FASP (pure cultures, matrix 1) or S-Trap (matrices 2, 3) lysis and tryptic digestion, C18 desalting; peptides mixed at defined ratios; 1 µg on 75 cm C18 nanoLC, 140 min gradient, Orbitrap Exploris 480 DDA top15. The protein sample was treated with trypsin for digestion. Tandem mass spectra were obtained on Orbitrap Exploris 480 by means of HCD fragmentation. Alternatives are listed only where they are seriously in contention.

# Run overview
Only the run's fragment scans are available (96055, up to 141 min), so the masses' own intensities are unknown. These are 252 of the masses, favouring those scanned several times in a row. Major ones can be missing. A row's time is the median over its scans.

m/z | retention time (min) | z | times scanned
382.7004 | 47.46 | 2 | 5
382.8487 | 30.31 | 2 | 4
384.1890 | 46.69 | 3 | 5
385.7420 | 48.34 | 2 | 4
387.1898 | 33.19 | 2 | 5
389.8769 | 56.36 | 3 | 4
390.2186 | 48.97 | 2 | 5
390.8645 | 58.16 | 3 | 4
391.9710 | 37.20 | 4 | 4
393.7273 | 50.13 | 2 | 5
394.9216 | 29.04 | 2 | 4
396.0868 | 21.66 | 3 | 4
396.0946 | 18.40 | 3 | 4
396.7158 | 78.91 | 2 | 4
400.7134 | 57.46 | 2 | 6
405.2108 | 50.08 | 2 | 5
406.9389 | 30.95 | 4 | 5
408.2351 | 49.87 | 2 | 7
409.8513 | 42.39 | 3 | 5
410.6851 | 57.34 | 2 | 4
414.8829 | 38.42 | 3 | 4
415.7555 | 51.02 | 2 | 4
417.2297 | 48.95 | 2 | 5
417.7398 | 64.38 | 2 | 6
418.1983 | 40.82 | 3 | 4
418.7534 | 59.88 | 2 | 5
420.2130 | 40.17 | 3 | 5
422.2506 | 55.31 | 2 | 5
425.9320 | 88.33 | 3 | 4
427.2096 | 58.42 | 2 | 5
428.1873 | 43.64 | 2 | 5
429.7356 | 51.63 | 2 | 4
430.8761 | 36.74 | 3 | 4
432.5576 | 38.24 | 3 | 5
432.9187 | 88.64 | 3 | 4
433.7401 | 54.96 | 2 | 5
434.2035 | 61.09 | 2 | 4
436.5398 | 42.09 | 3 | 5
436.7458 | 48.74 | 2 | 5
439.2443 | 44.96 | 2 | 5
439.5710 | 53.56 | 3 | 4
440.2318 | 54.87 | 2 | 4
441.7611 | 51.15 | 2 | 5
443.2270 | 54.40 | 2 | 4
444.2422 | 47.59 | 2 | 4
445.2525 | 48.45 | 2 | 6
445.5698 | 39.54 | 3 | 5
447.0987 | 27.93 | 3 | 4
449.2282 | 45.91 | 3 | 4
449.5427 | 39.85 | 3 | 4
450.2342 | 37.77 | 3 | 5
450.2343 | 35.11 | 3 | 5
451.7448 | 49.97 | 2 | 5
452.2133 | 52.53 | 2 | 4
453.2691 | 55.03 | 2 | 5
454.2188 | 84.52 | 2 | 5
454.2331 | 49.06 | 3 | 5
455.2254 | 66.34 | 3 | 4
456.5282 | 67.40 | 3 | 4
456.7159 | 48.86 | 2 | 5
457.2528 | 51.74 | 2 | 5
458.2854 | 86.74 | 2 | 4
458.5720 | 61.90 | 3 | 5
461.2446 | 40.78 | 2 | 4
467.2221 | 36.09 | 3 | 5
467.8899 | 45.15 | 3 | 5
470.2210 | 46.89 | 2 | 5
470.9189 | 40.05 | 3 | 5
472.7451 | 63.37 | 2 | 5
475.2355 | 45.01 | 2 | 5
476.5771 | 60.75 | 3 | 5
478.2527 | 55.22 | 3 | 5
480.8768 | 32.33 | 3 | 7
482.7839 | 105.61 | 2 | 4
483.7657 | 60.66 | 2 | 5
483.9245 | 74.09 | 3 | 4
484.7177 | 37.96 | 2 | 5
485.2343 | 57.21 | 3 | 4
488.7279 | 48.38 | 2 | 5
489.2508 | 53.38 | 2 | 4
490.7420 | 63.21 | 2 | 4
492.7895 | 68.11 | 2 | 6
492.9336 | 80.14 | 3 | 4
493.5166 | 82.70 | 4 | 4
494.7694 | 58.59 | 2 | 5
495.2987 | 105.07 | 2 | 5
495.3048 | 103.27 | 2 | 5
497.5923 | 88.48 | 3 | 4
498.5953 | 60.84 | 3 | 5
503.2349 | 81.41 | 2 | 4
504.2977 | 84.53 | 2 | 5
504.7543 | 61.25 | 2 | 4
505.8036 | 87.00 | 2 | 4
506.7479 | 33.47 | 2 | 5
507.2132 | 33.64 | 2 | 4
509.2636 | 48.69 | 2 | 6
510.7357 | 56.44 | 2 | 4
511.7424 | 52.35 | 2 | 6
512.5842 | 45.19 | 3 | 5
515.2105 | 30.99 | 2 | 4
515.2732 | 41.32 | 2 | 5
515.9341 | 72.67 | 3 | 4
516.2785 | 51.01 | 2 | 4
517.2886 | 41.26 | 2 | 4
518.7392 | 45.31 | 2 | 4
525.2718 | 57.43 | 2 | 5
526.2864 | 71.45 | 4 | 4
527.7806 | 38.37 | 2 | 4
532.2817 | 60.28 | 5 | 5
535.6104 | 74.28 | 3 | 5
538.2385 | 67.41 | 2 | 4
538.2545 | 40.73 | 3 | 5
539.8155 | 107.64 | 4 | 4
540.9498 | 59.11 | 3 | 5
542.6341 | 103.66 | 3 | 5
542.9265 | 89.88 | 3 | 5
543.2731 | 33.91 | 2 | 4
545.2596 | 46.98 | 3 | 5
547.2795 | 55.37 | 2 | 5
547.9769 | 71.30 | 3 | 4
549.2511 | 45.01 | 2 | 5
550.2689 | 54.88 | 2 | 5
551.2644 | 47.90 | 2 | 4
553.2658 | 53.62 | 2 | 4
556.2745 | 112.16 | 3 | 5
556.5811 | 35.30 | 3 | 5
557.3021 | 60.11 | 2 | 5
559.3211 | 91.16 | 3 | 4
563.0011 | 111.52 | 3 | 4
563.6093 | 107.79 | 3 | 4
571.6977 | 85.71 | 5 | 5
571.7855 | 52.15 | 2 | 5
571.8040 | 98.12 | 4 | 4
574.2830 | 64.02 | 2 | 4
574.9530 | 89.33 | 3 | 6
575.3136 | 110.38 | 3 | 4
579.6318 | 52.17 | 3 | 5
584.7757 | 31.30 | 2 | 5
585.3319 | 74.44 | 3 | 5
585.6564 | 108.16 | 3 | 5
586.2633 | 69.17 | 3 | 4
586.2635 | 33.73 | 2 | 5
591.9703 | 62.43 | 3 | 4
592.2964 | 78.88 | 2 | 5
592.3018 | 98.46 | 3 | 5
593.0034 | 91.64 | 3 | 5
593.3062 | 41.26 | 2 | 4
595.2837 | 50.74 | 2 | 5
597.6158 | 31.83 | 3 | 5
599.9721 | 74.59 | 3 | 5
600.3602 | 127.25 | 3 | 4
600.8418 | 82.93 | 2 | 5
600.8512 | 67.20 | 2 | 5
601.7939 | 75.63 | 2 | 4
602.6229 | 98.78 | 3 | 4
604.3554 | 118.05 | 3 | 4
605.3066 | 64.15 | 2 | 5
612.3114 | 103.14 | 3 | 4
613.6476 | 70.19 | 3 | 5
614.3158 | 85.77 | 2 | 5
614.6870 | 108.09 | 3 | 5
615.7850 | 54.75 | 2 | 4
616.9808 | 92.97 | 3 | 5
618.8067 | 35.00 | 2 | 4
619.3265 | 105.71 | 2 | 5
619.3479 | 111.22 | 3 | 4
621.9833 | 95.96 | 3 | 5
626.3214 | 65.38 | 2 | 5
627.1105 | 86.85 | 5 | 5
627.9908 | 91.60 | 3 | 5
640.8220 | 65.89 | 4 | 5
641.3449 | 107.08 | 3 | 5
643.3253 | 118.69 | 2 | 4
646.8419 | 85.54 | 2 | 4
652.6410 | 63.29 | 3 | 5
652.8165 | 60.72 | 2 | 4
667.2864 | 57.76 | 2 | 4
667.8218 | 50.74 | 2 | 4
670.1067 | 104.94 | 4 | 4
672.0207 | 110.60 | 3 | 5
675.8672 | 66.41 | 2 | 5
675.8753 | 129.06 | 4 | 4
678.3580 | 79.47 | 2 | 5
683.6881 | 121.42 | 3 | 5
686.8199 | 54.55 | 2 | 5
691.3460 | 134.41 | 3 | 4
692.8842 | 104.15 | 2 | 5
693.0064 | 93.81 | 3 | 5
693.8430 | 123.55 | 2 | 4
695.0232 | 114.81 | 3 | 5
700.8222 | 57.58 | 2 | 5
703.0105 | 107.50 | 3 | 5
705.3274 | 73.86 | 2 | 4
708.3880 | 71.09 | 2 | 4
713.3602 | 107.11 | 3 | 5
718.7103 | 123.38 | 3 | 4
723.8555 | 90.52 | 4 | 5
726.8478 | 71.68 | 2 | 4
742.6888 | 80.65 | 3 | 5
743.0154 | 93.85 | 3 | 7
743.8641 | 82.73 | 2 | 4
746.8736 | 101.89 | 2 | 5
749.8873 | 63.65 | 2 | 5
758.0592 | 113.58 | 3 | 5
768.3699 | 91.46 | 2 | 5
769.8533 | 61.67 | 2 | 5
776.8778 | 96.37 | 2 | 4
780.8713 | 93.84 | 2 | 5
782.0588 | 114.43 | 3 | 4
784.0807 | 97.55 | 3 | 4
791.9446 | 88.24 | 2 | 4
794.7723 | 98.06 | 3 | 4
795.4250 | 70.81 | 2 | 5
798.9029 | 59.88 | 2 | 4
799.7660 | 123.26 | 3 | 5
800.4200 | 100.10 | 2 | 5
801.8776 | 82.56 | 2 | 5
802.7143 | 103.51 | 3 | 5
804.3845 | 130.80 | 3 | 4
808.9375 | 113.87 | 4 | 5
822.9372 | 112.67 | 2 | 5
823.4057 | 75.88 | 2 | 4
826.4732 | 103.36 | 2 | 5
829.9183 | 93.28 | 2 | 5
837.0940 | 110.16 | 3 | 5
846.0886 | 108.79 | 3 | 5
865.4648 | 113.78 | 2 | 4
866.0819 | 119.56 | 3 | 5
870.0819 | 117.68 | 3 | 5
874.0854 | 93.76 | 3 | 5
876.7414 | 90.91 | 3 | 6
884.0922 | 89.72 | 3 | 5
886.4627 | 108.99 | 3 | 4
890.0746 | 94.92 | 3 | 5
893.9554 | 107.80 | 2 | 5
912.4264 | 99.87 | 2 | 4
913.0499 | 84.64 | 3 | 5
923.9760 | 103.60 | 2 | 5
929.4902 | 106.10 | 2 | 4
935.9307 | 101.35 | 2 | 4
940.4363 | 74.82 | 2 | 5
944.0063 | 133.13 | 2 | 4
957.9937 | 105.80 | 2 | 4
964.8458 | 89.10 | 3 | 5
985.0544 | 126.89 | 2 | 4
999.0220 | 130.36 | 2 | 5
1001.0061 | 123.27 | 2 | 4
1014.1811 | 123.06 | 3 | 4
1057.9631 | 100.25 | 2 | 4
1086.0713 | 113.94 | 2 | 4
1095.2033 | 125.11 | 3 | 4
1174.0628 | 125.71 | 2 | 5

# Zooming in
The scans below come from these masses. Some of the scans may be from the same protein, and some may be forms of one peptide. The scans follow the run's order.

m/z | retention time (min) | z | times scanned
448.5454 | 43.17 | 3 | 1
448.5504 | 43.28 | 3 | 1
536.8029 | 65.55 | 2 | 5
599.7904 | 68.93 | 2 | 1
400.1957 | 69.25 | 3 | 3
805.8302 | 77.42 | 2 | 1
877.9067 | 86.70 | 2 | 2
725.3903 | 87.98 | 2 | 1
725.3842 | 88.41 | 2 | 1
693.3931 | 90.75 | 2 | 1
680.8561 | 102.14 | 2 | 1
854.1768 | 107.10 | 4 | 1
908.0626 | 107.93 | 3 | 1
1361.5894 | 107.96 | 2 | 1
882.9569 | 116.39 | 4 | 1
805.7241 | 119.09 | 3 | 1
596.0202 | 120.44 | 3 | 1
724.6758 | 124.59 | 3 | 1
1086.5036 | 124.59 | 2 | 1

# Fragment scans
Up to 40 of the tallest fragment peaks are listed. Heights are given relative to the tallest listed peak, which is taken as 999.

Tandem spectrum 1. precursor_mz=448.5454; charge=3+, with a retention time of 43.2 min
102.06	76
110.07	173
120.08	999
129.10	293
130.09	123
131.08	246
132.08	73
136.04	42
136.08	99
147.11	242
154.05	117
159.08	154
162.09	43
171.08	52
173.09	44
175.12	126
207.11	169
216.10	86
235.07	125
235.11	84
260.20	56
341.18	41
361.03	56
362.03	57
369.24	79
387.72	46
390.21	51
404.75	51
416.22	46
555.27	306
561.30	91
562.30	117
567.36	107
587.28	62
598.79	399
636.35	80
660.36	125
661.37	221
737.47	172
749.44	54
Annotation: y1 +R at 175.12; y4 +GGT at 390.21; y7++ +RVE at 387.72; y10++ +GYD at 555.27; y11++ +S at 598.79; b2 +FS at 235.11; a2 at 207.11; immonium E at 102.06; immonium F at 120.08; immonium Y at 136.08
Suggested sequence: FSGYDRVEGGTR
How sure: 90%
Protein: LPS-assembly protein LptD (lptD, Q1MIZ8, Rhizobium johnstonii)
Probably mixed in: SAGLHAVLK/2 at m/z 448.27, with y1 at 147.11; b2 at 159.08; b3 at 216.10; y2 at 260.20; y5 at 567.36; b7 at 636.35; y7 at 737.47

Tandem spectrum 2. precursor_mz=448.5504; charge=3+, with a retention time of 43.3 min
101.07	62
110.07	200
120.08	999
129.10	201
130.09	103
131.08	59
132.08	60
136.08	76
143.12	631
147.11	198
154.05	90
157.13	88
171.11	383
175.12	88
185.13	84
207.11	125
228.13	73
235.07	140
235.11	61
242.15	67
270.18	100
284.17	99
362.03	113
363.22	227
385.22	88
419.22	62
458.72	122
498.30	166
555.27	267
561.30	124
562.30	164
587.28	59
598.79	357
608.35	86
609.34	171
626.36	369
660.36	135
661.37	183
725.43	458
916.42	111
Same precursor as scan 1 and at about the same time. Recurring here: that scan's b2, y1, y10++ and y11++.
Annotation: y1 +R at 175.12; y10++ at 555.27; y11++ +S at 598.79; b2 +FS at 235.11; a2 at 207.11; internal RVE at 385.22; immonium F at 120.08; immonium Y at 136.08
Suggested sequence: FSGYDRVEGGTR
How sure: 90%
Protein: LPS-assembly protein LptD (lptD, Q1MIZ8, Rhizobium johnstonii)

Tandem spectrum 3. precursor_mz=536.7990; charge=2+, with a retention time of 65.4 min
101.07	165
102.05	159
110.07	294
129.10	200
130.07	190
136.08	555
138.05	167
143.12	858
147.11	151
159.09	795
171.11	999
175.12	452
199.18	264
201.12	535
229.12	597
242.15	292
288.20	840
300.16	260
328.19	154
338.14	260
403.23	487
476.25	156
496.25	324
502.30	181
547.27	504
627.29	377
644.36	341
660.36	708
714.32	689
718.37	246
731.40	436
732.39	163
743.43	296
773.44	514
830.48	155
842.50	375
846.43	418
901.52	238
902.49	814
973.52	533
Annotation: y1 +K at 147.11; y5 at 547.27; y6 +I at 660.36; y7 +L at 773.44; y8 +E at 902.49; y9 +A at 973.52; b2 +VA at 171.11; b3 +E at 300.16; y1-H2O at 129.10; y2-NH3 at 201.12; a2 at 143.12; immonium E at 102.05
Suggested sequence: VAELIEEAAK
How sure: 99%
Protein: AB hydrolase-1 domain-containing protein (RL3195, Q1MEE4, Rhizobium johnstonii)
Probably mixed in: VEVVTGPLEK/2 at m/z 535.81, with b2 at 229.12; b3 at 328.19; y6 at 644.36; y7 at 743.43; y8 at 842.50

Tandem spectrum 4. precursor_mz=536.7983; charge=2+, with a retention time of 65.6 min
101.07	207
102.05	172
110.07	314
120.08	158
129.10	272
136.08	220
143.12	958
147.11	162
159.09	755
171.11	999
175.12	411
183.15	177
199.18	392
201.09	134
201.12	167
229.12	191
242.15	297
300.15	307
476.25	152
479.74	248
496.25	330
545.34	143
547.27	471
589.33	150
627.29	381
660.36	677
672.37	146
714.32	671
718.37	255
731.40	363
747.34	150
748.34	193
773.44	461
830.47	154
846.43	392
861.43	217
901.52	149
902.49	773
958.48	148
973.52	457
The same precursor as scan 3 and at about the same time. The peaks in common include scan 3's b2, b3, y1, y5, y6, y7, y8 and y9.
Annotation: y1 +K at 147.11; y5 at 547.27; y6 +I at 660.36; y7 +L at 773.44; y8 +E at 902.49; y9 +A at 973.52; b2 +VA at 171.11; b3 +E at 300.15; y1-H2O at 129.10; y2-NH3 at 201.12; a2 at 143.12; internal AE at 201.09; immonium E at 102.05
Suggested sequence: VAELIEEAAK
How sure: 99%
Protein: AB hydrolase-1 domain-containing protein (RL3195, Q1MEE4, Rhizobium johnstonii)
Probably mixed in: LLQELATER/2 at m/z 536.80, with y1 at 175.12; y4 at 476.25; y5 at 589.33; y6 at 718.37; y7 at 846.43

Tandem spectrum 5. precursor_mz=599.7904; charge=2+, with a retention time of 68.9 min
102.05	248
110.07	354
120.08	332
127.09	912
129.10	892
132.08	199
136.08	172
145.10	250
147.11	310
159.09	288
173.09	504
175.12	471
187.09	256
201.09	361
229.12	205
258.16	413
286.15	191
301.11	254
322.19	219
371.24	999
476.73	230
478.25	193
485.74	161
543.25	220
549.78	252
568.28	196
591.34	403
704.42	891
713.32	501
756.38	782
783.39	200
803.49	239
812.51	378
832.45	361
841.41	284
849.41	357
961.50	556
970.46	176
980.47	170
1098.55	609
Annotation: y1 +R at 175.12; y2 +F at 322.19; y5 +DFE at 713.32; y6 +K at 841.41; y7 +E at 970.46; y7++ at 485.74; y8++ +D at 543.25; b2 +LD at 229.12; y7-H2O++ at 476.73; immonium E at 102.05; immonium F at 120.08
Suggested sequence: LDEKDFEFR
How sure: 99%
Protein: LPS-assembly protein LptD (lptD, Q1MIZ8, Rhizobium johnstonii)

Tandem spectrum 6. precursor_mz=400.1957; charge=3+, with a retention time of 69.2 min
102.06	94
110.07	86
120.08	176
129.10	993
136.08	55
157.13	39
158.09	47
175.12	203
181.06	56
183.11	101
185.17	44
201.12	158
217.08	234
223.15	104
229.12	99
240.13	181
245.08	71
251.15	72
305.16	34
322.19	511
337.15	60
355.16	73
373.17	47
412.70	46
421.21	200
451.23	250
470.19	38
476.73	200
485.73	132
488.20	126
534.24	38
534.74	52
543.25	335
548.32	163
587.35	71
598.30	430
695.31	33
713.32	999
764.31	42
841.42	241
The same neutral mass as scan 5, in a different charge state and at about the same time. Recurring here: scan 5's b2, y1, y2, y5, y6, y7++ and y8++.
Annotation: y1 +R at 175.12; y2 +F at 322.19; y3 +E at 451.23; y4 +F at 598.30; y5 +D at 713.32; y6 +K at 841.42; y6++ at 421.21; y7++ +E at 485.73; y8++ +D at 543.25; b2 +LD at 229.12; y1-NH3 at 158.09; y2-NH3 at 305.16; y5-H2O at 695.31; y6-NH3++ at 412.70; y7-H2O++ at 476.73; y8-H2O++ at 534.24; a2 at 201.12; internal DE-CO at 217.08; internal DE at 245.08; internal DEK-H2O at 355.16; internal DEK at 373.17; internal DEKD at 488.20; immonium E at 102.06; immonium F at 120.08
Suggested sequence: LDEKDFEFR
How sure: 99%
Protein: LPS-assembly protein LptD (lptD, Q1MIZ8, Rhizobium johnstonii)

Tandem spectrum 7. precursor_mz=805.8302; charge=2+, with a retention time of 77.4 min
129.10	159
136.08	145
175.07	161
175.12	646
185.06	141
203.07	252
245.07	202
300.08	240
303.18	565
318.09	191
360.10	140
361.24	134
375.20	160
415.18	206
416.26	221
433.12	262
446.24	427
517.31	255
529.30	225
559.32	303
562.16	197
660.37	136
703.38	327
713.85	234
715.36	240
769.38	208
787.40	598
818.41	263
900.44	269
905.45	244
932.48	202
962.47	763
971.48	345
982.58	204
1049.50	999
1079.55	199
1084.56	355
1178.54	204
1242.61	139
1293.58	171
Annotation: y1 +R at 175.12; y3 +GA at 303.18; y4 +I at 416.26; y5 +T at 517.31; y6 +W at 703.38; y7 +D at 818.41; y8 +S at 905.45; y9 +G at 962.47; y10 +S at 1049.50; y11 +E at 1178.54; y12 +D at 1293.58; b2 +DS at 203.07; b3 +D at 318.09; b4 +D at 433.12; b5 +E at 562.16; b2-H2O at 185.06; b3-H2O at 300.08; a2 at 175.07; internal DE at 245.07; internal DDE at 360.10
Suggested sequence: DSDDESGSDWTIGAR
How sure: 99%
Protein: LPS-assembly protein LptD (lptD, Q1MIZ8, Rhizobium johnstonii)
Probably mixed in: AVDEIIAANPDQVEK/2 at m/z 806.41, with b4 at 415.18; y6 at 715.36; y8 at 900.44; y9 at 971.48; y10 at 1084.56

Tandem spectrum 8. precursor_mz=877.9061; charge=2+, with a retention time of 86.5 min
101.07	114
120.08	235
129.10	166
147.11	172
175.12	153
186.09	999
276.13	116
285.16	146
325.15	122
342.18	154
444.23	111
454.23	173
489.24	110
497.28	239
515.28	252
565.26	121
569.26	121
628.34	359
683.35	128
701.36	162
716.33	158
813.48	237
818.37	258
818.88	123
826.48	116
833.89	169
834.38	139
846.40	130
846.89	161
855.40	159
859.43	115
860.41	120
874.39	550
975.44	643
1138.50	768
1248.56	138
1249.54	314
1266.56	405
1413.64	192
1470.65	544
Annotation: y1 +K at 147.11; y4 +SGY at 454.23; y5 +D at 569.26; y6 +F at 716.33; y8 +GT at 874.39; y9 +T at 975.44; y10 +Y at 1138.50; y11 +Q at 1266.56; y12 +F at 1413.64; y13 +G at 1470.65; b2 +AN at 186.09; b3 +V at 285.16; b4 +G at 342.18; b5 +F at 489.24; y1-H2O at 129.10; y11-H2O at 1248.56; y11-NH3 at 1249.54; b4-NH3 at 325.15; internal FQ at 276.13; immonium Q at 101.07; immonium F at 120.08
Suggested sequence: ANVGFQYTGTFDSGYK
How sure: 99%
Protein: LPS-assembly protein LptD (lptD, Q1MIZ8, Rhizobium johnstonii)

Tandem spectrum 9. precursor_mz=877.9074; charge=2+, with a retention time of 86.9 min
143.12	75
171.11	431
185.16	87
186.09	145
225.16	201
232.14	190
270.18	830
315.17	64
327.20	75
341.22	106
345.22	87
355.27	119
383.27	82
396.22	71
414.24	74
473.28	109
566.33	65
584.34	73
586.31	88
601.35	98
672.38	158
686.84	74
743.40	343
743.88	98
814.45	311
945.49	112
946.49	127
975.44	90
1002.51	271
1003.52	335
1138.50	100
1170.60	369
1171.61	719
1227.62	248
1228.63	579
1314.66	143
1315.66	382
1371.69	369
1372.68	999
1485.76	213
The same precursor as scan 8 and at about the same time. Shared peaks include that scan's b2, y9 and y10.
Annotation: y9 at 975.44; y10 +Y at 1138.50; b2 +AN at 186.09
Suggested sequence: ANVGFQYTGTFDSGYK
How sure: 60%
Protein: LPS-assembly protein LptD (lptD, Q1MIZ8, Rhizobium johnstonii), if the peptide is right
Probably mixed in: VAVIGSGPAGMAAAQQLGR/2 at m/z 877.48, with b2 at 171.11; y2 at 232.14; b3 at 270.18; y3 at 345.22; b4 at 383.27; y4 at 473.28; b7 at 584.34; y5 at 601.35; y6 at 672.38; y8 at 814.45; y9 at 945.49; y10 at 1002.51; y12 at 1170.60; y13 at 1227.62; y14 at 1314.66; y15 at 1371.69

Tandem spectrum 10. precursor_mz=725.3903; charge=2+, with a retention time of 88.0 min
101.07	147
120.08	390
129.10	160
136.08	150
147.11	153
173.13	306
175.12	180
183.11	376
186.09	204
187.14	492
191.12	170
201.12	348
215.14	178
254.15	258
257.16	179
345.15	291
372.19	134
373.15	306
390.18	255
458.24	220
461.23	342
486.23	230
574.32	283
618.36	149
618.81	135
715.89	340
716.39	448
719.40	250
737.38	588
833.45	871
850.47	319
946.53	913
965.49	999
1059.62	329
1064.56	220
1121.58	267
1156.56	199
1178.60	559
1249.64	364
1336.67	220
Annotation: y1 +K at 147.11; y4 +DQA at 461.23; y5 +I at 574.32; y6 +Y at 737.38; y7 +L at 850.47; y8 +D at 965.49; y9 +V at 1064.56; y10 +G at 1121.58; y11 +G at 1178.60; y12 +A at 1249.64; y13 +S at 1336.67; b2 +LS at 201.12; y1-H2O at 129.10; y7-NH3 at 833.45; b2-H2O at 183.11; b3-H2O at 254.15; a2 at 173.13; immonium Q at 101.07; immonium Y at 136.08
Suggested sequence: LSAGGVDLYIDQAK
How sure: 90%
Protein: AB hydrolase-1 domain-containing protein (RL3195, Q1MEE4, Rhizobium johnstonii)
Probably mixed in: QGGFIINTTSIAAR/2 at m/z 724.90, with y1 at 175.12; b2 at 186.09; b4 at 390.18; y7 at 719.40; y9 at 946.53; y10 at 1059.62

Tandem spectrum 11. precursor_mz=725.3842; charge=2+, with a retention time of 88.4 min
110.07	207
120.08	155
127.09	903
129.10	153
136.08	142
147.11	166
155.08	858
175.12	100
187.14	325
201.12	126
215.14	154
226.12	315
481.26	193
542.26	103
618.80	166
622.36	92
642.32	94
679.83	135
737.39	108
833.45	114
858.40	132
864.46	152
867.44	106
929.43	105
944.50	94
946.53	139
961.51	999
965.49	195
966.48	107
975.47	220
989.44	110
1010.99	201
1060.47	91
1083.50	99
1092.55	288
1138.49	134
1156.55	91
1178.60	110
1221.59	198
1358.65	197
Same precursor as scan 10 and at about the same time. Shared peaks include that scan's b2, y1, y6, y8 and y11.
Annotation: y1 +K at 147.11; y6 at 737.39; y8 +DL at 965.49; y11 +GGV at 1178.60; b2 +LS at 201.12; y1-H2O at 129.10; immonium Y at 136.08
Suggested sequence: LSAGGVDLYIDQAK
How sure: 90%
Protein: AB hydrolase-1 domain-containing protein (RL3195, Q1MEE4, Rhizobium johnstonii)
Probably mixed in: GPASEVYLHEMPGGQFTNLK/3 at m/z 725.69, with b2 at 155.08; b3 at 226.12; y5 at 622.36; y8 at 864.46; y9 at 961.51; y10 at 1092.55; y11 at 1221.59; y12 at 1358.65

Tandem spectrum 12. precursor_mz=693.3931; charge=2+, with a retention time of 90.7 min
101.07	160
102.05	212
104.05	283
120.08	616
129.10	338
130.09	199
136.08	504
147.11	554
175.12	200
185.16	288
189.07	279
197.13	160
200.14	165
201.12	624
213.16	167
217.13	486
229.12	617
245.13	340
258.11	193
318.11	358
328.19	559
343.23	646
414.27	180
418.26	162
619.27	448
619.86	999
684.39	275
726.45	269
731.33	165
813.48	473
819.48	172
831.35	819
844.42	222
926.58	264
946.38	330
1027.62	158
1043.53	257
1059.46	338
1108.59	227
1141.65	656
Annotation: y1 +K at 147.11; y3 +PV at 343.23; y4 +A at 414.27; y8 at 726.45; y9 +S at 813.48; y10 +L at 926.58; y11 +T at 1027.62; y13 +GG at 1141.65; y14++ +P at 619.86; b2 +FP at 245.13; b12 at 1043.53; y1-H2O at 129.10; y1-NH3 at 130.09; a2 at 217.13; parent-H2O++ at 684.39; internal PV at 197.13; internal LS at 201.12; immonium F at 120.08
Suggested sequence: FPGGTLSGALAAPVK
How sure: 99%
Protein: AB hydrolase-1 domain-containing protein (RL3195, Q1MEE4, Rhizobium johnstonii)

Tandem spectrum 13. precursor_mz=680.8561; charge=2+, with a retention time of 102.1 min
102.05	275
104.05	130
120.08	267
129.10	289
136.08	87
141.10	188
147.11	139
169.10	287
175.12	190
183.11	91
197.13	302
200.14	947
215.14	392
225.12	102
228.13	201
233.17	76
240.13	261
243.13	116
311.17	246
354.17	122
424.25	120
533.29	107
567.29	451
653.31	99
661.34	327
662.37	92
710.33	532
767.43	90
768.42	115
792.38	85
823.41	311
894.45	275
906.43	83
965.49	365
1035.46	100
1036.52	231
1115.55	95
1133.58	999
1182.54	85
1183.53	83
Annotation: y1 +R at 175.12; y5 at 653.31; y6 +G at 710.33; y7 +L at 823.41; y8 +A at 894.45; y9 +A at 965.49; y10 +A at 1036.52; y11 +P at 1133.58; y11++ at 567.29; b2 +NI at 228.13; a2 at 200.14; internal PA-CO at 141.10; internal PA at 169.10; internal PAA at 240.13; internal PAAA at 311.17; internal PAAAL at 424.25; immonium E at 102.05; immonium M at 104.05; immonium F at 120.08
Suggested sequence: NIPAAALGFMAER
How sure: 99%
Protein: AB hydrolase-1 domain-containing protein (RL3195, Q1MEE4, Rhizobium johnstonii)
Probably mixed in: EIELEDKFENMGAQMVR/3 at m/z 680.32, with b2 at 243.13; y4 at 533.29; y6 at 661.34; y7 at 792.38; y8 at 906.43; y9 at 1035.46; y10 at 1182.54

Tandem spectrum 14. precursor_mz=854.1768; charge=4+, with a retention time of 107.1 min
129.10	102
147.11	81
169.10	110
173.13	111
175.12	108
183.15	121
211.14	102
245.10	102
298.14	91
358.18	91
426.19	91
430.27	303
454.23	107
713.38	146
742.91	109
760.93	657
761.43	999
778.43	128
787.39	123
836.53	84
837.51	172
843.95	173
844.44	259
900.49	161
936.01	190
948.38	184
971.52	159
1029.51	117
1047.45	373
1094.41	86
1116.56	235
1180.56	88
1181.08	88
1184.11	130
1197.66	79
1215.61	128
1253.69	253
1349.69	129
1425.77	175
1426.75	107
Annotation: y1 +K at 147.11; y14++ at 742.91; y15++ +A at 778.43; y16++ +M at 843.95; y17++ +L at 900.49; y18++ +A at 936.01; y19++ +A at 971.52; y23++ at 1184.11; b8 at 948.38; b9 +V at 1047.45; y1-H2O at 129.10; y8-H2O at 844.44; y11-NH3 at 1197.66; internal PAE at 298.14
Suggested sequence: FHDQFASDVPAEQAALMAAAQRPVTEAALTEK
How sure: 90%
Protein: AB hydrolase-1 domain-containing protein (RL3195, Q1MEE4, Rhizobium johnstonii)

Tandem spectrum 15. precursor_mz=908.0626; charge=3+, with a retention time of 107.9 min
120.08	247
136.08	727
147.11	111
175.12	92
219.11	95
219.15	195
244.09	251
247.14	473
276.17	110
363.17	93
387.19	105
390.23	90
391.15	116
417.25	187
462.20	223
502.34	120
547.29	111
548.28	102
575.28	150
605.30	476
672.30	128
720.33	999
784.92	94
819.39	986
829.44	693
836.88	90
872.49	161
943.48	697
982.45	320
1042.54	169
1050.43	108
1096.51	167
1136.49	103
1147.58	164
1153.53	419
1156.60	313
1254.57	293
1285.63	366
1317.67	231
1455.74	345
Annotation: y1 +R at 175.12; y2 +T at 276.17; y5 +NSA at 548.28; y6 +G at 605.30; y7 +D at 720.33; y8 +V at 819.39; y9 +Y at 982.45; y10 +N at 1096.51; y11 +G at 1153.53; y12 +T at 1254.57; y16++ at 836.88; b3 +GDA at 244.09; b5 +FA at 462.20; b6 +L at 575.28; b10 at 1050.43; y11-NH3 at 1136.49; b7-NH3 at 672.30; a6 at 547.29; internal AF at 219.11; immonium F at 120.08; immonium Y at 136.08
Suggested sequence: GDAFALNMDDPTGYTGNYVDGNSATR
How sure: 99%
Protein: LPS-assembly protein LptD (lptD, Q1MIZ8, Rhizobium johnstonii)
Probably mixed in: VFIGLENVNPDNLTAAK/2 at m/z 907.99, with y1 at 147.11; b2 at 247.14; y4 at 390.23; b4 at 417.25; y8 at 829.44; b8 at 872.49; y9 at 943.48; y11 at 1156.60; y12 at 1285.63; y14 at 1455.74

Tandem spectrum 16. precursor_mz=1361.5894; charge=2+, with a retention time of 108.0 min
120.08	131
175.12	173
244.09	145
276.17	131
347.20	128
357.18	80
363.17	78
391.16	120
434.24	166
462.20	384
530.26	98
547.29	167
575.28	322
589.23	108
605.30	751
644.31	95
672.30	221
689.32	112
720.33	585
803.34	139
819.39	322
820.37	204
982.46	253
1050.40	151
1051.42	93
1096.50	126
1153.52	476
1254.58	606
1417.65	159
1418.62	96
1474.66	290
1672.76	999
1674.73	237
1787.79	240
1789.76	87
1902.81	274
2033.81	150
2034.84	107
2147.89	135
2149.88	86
The same neutral mass as scan 15, in a different charge state and at about the same time. Recurring here: that scan's y2, y6, y7, y8, y9, y10, y11 and y12.
Annotation: y1 +R at 175.12; y2 +T at 276.17; y3 +A at 347.20; y4 +S at 434.24; y6 +GN at 605.30; y7 +D at 720.33; y8 +V at 819.39; y9 +Y at 982.46; y10 +N at 1096.50; y11 +G at 1153.52; y12 +T at 1254.58; y13 +Y at 1417.65; y14 +G at 1474.66; y16 +PT at 1672.76; y17 +D at 1787.79; y18 +D at 1902.81; y20 +NM at 2147.89; b3 +GDA at 244.09; b4 +F at 391.16; b5 +A at 462.20; b6 +L at 575.28; b7 +N at 689.32; b8 +M at 820.37; y5-H2O at 530.26; b7-NH3 at 672.30; b8-NH3 at 803.34; a4 at 363.17; a6 at 547.29; immonium F at 120.08
Suggested sequence: GDAFALNMDDPTGYTGNYVDGNSATR
How sure: 99%
Protein: LPS-assembly protein LptD (lptD, Q1MIZ8, Rhizobium johnstonii)

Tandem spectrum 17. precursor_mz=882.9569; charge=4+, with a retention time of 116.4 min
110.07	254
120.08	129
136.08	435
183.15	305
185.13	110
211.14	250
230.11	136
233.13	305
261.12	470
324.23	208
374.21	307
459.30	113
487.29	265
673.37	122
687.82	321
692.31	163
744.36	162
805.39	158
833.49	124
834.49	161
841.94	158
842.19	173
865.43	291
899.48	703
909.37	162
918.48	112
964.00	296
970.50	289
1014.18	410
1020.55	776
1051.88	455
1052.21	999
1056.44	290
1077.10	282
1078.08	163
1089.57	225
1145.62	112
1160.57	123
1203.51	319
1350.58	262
Annotation: y6 at 673.37; y16++ at 899.48; y17++ +E at 964.00; y18++ +L at 1020.55; y19++ +I at 1077.10; y20++ +H at 1145.62; y27+++ at 1014.18; y28+++ +L at 1051.88; y29+++ +I at 1089.57; b2 +YP at 261.12; b3 +I at 374.21; b4 +L at 487.29; b12++ at 687.82; b13++ +I at 744.36; b15++ +LE at 865.43; b17++ +PI at 970.50; y15-H2O++ at 841.94; a2 at 233.13; a4 at 459.30; internal PI-CO at 183.15; internal IA at 185.13; internal PI at 211.14; internal PIL at 324.23; immonium H at 110.07; immonium Y at 136.08; y28+++ 13C at 1052.21
Suggested sequence: YPILMTTDNSTHILEPIAQIYARPDEQLAGR isolated at M+2
How sure: 90%
Protein: LPS-assembly protein LptD (lptD, Q1MIZ8, Rhizobium johnstonii)

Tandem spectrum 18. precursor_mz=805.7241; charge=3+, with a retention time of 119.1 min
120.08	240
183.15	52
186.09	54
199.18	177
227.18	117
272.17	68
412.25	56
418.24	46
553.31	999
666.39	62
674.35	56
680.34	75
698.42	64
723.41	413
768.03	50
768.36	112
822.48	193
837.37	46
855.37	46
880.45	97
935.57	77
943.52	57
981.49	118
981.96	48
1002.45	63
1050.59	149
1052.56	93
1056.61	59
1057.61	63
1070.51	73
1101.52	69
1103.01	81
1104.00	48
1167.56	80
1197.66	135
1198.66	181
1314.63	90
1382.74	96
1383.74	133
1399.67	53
Annotation: y3 +RDK at 418.24; y5 +FD at 680.34; y7 +SL at 880.45; y8 +T at 981.49; y9 +A at 1052.56; y10 +D at 1167.56; y11 +F at 1314.63; y19++ at 1103.01; y20+++ +P at 768.03; b7 at 768.36; b8 +S at 855.37; b9 +F at 1002.45; b10 +V at 1101.52; b8-H2O at 837.37; a2 at 183.15; immonium F at 120.08
Suggested sequence: LPNEDAQSFVFDATSLFDRDK
How sure: 99%
Protein: LPS-assembly protein LptD (lptD, Q1MIZ8, Rhizobium johnstonii)
Probably mixed in: LLGQFDLVGLPPSPR/2 at m/z 804.96, with b2 at 227.18; y2 at 272.17; b4 at 412.25; y5 at 553.31; y6 at 666.39; b6 at 674.35; y7 at 723.41; y8 at 822.48; y9 at 935.57; b9 at 943.52; y10 at 1050.59; b10 at 1056.61; y11 at 1197.66; y13 at 1382.74

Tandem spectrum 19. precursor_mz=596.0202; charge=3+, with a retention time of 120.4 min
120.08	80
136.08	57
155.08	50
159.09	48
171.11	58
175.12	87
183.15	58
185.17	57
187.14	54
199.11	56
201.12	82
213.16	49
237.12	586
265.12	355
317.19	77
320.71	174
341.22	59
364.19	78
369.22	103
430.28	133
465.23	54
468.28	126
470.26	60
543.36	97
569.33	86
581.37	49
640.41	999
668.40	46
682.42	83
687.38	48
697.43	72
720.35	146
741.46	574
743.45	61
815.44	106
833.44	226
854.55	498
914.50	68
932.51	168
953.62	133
Annotation: y1 +R at 175.12; y3 +AA at 317.19; y4 +L at 430.28; y5 +L at 543.36; y6 +P at 640.41; y6++ at 320.71; y7 +T at 741.46; y8 +I at 854.55; y9 +V at 953.62; b2 +TY at 265.12; b3 +V at 364.19; b4 +T at 465.23; b7 +PTG at 720.35; b8 +L at 833.44; b9 +V at 932.51; b8-H2O at 815.44; b9-H2O at 914.50; a2 at 237.12; internal GL at 171.11; internal LV-CO at 185.17; internal TP at 199.11; internal VT at 201.12; internal LV at 213.16; internal PTGL at 369.22; internal PTGLV at 468.28; internal PTGLVI at 581.37; immonium Y at 136.08
Suggested sequence: TYVTPTGLVITPLLAAR
How sure: 99%
Protein: LPS-assembly protein LptD (lptD, Q1MIZ8, Rhizobium johnstonii)

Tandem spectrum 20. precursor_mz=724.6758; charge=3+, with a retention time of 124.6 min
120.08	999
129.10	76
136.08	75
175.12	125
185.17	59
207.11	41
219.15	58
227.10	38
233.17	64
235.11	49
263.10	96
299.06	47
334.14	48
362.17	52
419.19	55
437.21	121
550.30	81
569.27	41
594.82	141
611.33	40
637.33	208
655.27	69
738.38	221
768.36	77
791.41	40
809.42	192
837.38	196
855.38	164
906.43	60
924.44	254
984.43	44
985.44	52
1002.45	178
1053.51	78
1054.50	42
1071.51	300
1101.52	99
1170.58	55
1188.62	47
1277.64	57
Relative to scan 18, this peptide measures about 243.14 Da lighter. Shared peaks include that scan's b7, b8, b9 and b10. Shifted by that mass: scan 18's y9 to 809.42 (y7 here), y11 to 1071.51 (y9 here).
Annotation: y1 +R at 175.12; y3 +FD at 437.21; y4 +L at 550.30; y5 +S at 637.33; y6 +T at 738.38; y7 +A at 809.42; y8 +D at 924.44; y9 +F at 1071.51; y10 +V at 1170.58; b7 at 768.36; b8 +S at 855.38; b9 +F at 1002.45; b10 +V at 1101.52; y7-H2O at 791.41; y8-H2O at 906.43; y9-H2O at 1053.51; y9-NH3 at 1054.50; b8-H2O at 837.38; b9-H2O at 984.43; b9-NH3 at 985.44; internal SF-CO at 207.11; internal SF at 235.11; internal FD at 263.10; internal FDA at 334.14; internal VFD at 362.17; internal PNEDAQ at 655.27; immonium F at 120.08
Suggested sequence: LPNEDAQSFVFDATSLFDR
How sure: 99%
Protein: LPS-assembly protein LptD (lptD, Q1MIZ8, Rhizobium johnstonii)

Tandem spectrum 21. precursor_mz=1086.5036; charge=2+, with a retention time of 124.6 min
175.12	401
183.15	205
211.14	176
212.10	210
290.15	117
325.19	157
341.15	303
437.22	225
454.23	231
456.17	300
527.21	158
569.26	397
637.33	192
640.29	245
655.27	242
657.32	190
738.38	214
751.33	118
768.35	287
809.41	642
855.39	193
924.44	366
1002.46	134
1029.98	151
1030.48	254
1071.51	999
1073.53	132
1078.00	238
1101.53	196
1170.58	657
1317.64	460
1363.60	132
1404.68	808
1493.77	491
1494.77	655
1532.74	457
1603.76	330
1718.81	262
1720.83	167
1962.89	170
The same neutral mass as scan 20, in a different charge state and at about the same time. The peaks in common include that scan's y1, y3, y5, y6, y7, y8, y9 and y10.
Annotation: y1 +R at 175.12; y2 +D at 290.15; y3 +F at 437.22; y5 +SL at 637.33; y6 +T at 738.38; y7 +A at 809.41; y8 +D at 924.44; y9 +F at 1071.51; y10 +V at 1170.58; y11 +F at 1317.64; y12 +S at 1404.68; y13 +Q at 1532.74; y14 +A at 1603.76; y15 +D at 1718.81; y18++ +PNE at 1029.98; b2 +LP at 211.14; b3 +N at 325.19; b4 +E at 454.23; b5 +D at 569.26; b6 +A at 640.29; b7 +Q at 768.35; b8 +S at 855.39; b9 +F at 1002.46; b10 +V at 1101.53; b12 +FD at 1363.60; b7-NH3 at 751.33; a2 at 183.15; a10 at 1073.53; parent-NH3++ at 1078.00; internal PN at 212.10; internal PNE at 341.15; internal PNED at 456.17; internal PNEDA at 527.21; internal PNEDAQ at 655.27; y18++ 13C at 1030.48
Suggested sequence: LPNEDAQSFVFDATSLFDR
How sure: 90%
Protein: LPS-assembly protein LptD (lptD, Q1MIZ8, Rhizobium johnstonii)

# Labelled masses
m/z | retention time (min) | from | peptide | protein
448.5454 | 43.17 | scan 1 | FSGYDRVEGGTR | lptD
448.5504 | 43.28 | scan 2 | FSGYDRVEGGTR | lptD
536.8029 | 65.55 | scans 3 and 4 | VAELIEEAAK | AB hydrolase-1 domain-containing protein (Q1MEE4)
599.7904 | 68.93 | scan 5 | LDEKDFEFR | lptD
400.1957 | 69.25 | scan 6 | LDEKDFEFR | lptD
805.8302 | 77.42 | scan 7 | DSDDESGSDWTIGAR | lptD
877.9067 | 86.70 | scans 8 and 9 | ANVGFQYTGTFDSGYK | lptD
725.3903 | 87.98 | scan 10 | LSAGGVDLYIDQAK | AB hydrolase-1 domain-containing protein (Q1MEE4)
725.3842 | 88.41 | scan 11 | LSAGGVDLYIDQAK | AB hydrolase-1 domain-containing protein (Q1MEE4)
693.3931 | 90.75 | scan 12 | FPGGTLSGALAAPVK | AB hydrolase-1 domain-containing protein (Q1MEE4)
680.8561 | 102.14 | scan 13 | NIPAAALGFMAER | AB hydrolase-1 domain-containing protein (Q1MEE4)
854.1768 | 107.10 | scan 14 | FHDQFASDVPAEQAALMAAAQRPVTEAALTEK | AB hydrolase-1 domain-containing protein (Q1MEE4)
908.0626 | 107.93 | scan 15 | GDAFALNMDDPTGYTGNYVDGNSATR | lptD
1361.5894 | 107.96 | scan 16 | GDAFALNMDDPTGYTGNYVDGNSATR | lptD
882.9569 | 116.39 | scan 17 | YPILMTTDNSTHILEPIAQIYARPDEQLAGR isolated at M+2 | lptD
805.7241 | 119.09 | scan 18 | LPNEDAQSFVFDATSLFDRDK | lptD
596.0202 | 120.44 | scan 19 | TYVTPTGLVITPLLAAR | lptD
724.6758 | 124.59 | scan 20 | LPNEDAQSFVFDATSLFDR | lptD
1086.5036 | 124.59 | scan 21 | LPNEDAQSFVFDATSLFDR | lptD

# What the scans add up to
- Scans 1, 2, 5, 6, 7, 8, 15, 16, 17, 18, 19, 20 and 21: 9 peptides of LPS-assembly protein LptD (lptD, Q1MIZ8, Rhizobium johnstonii). These scans cover residues 457-499, 510-589, 647-655 and 744-758 of its 775 residues. Scan 9 may belong here too.
- Scans 3, 4, 10, 11, 12, 13 and 14: 5 peptides of AB hydrolase-1 domain-containing protein (RL3195, Q1MEE4, Rhizobium johnstonii). These scans cover residues 129-189, 210-222 and 246-255 of its 255 residues.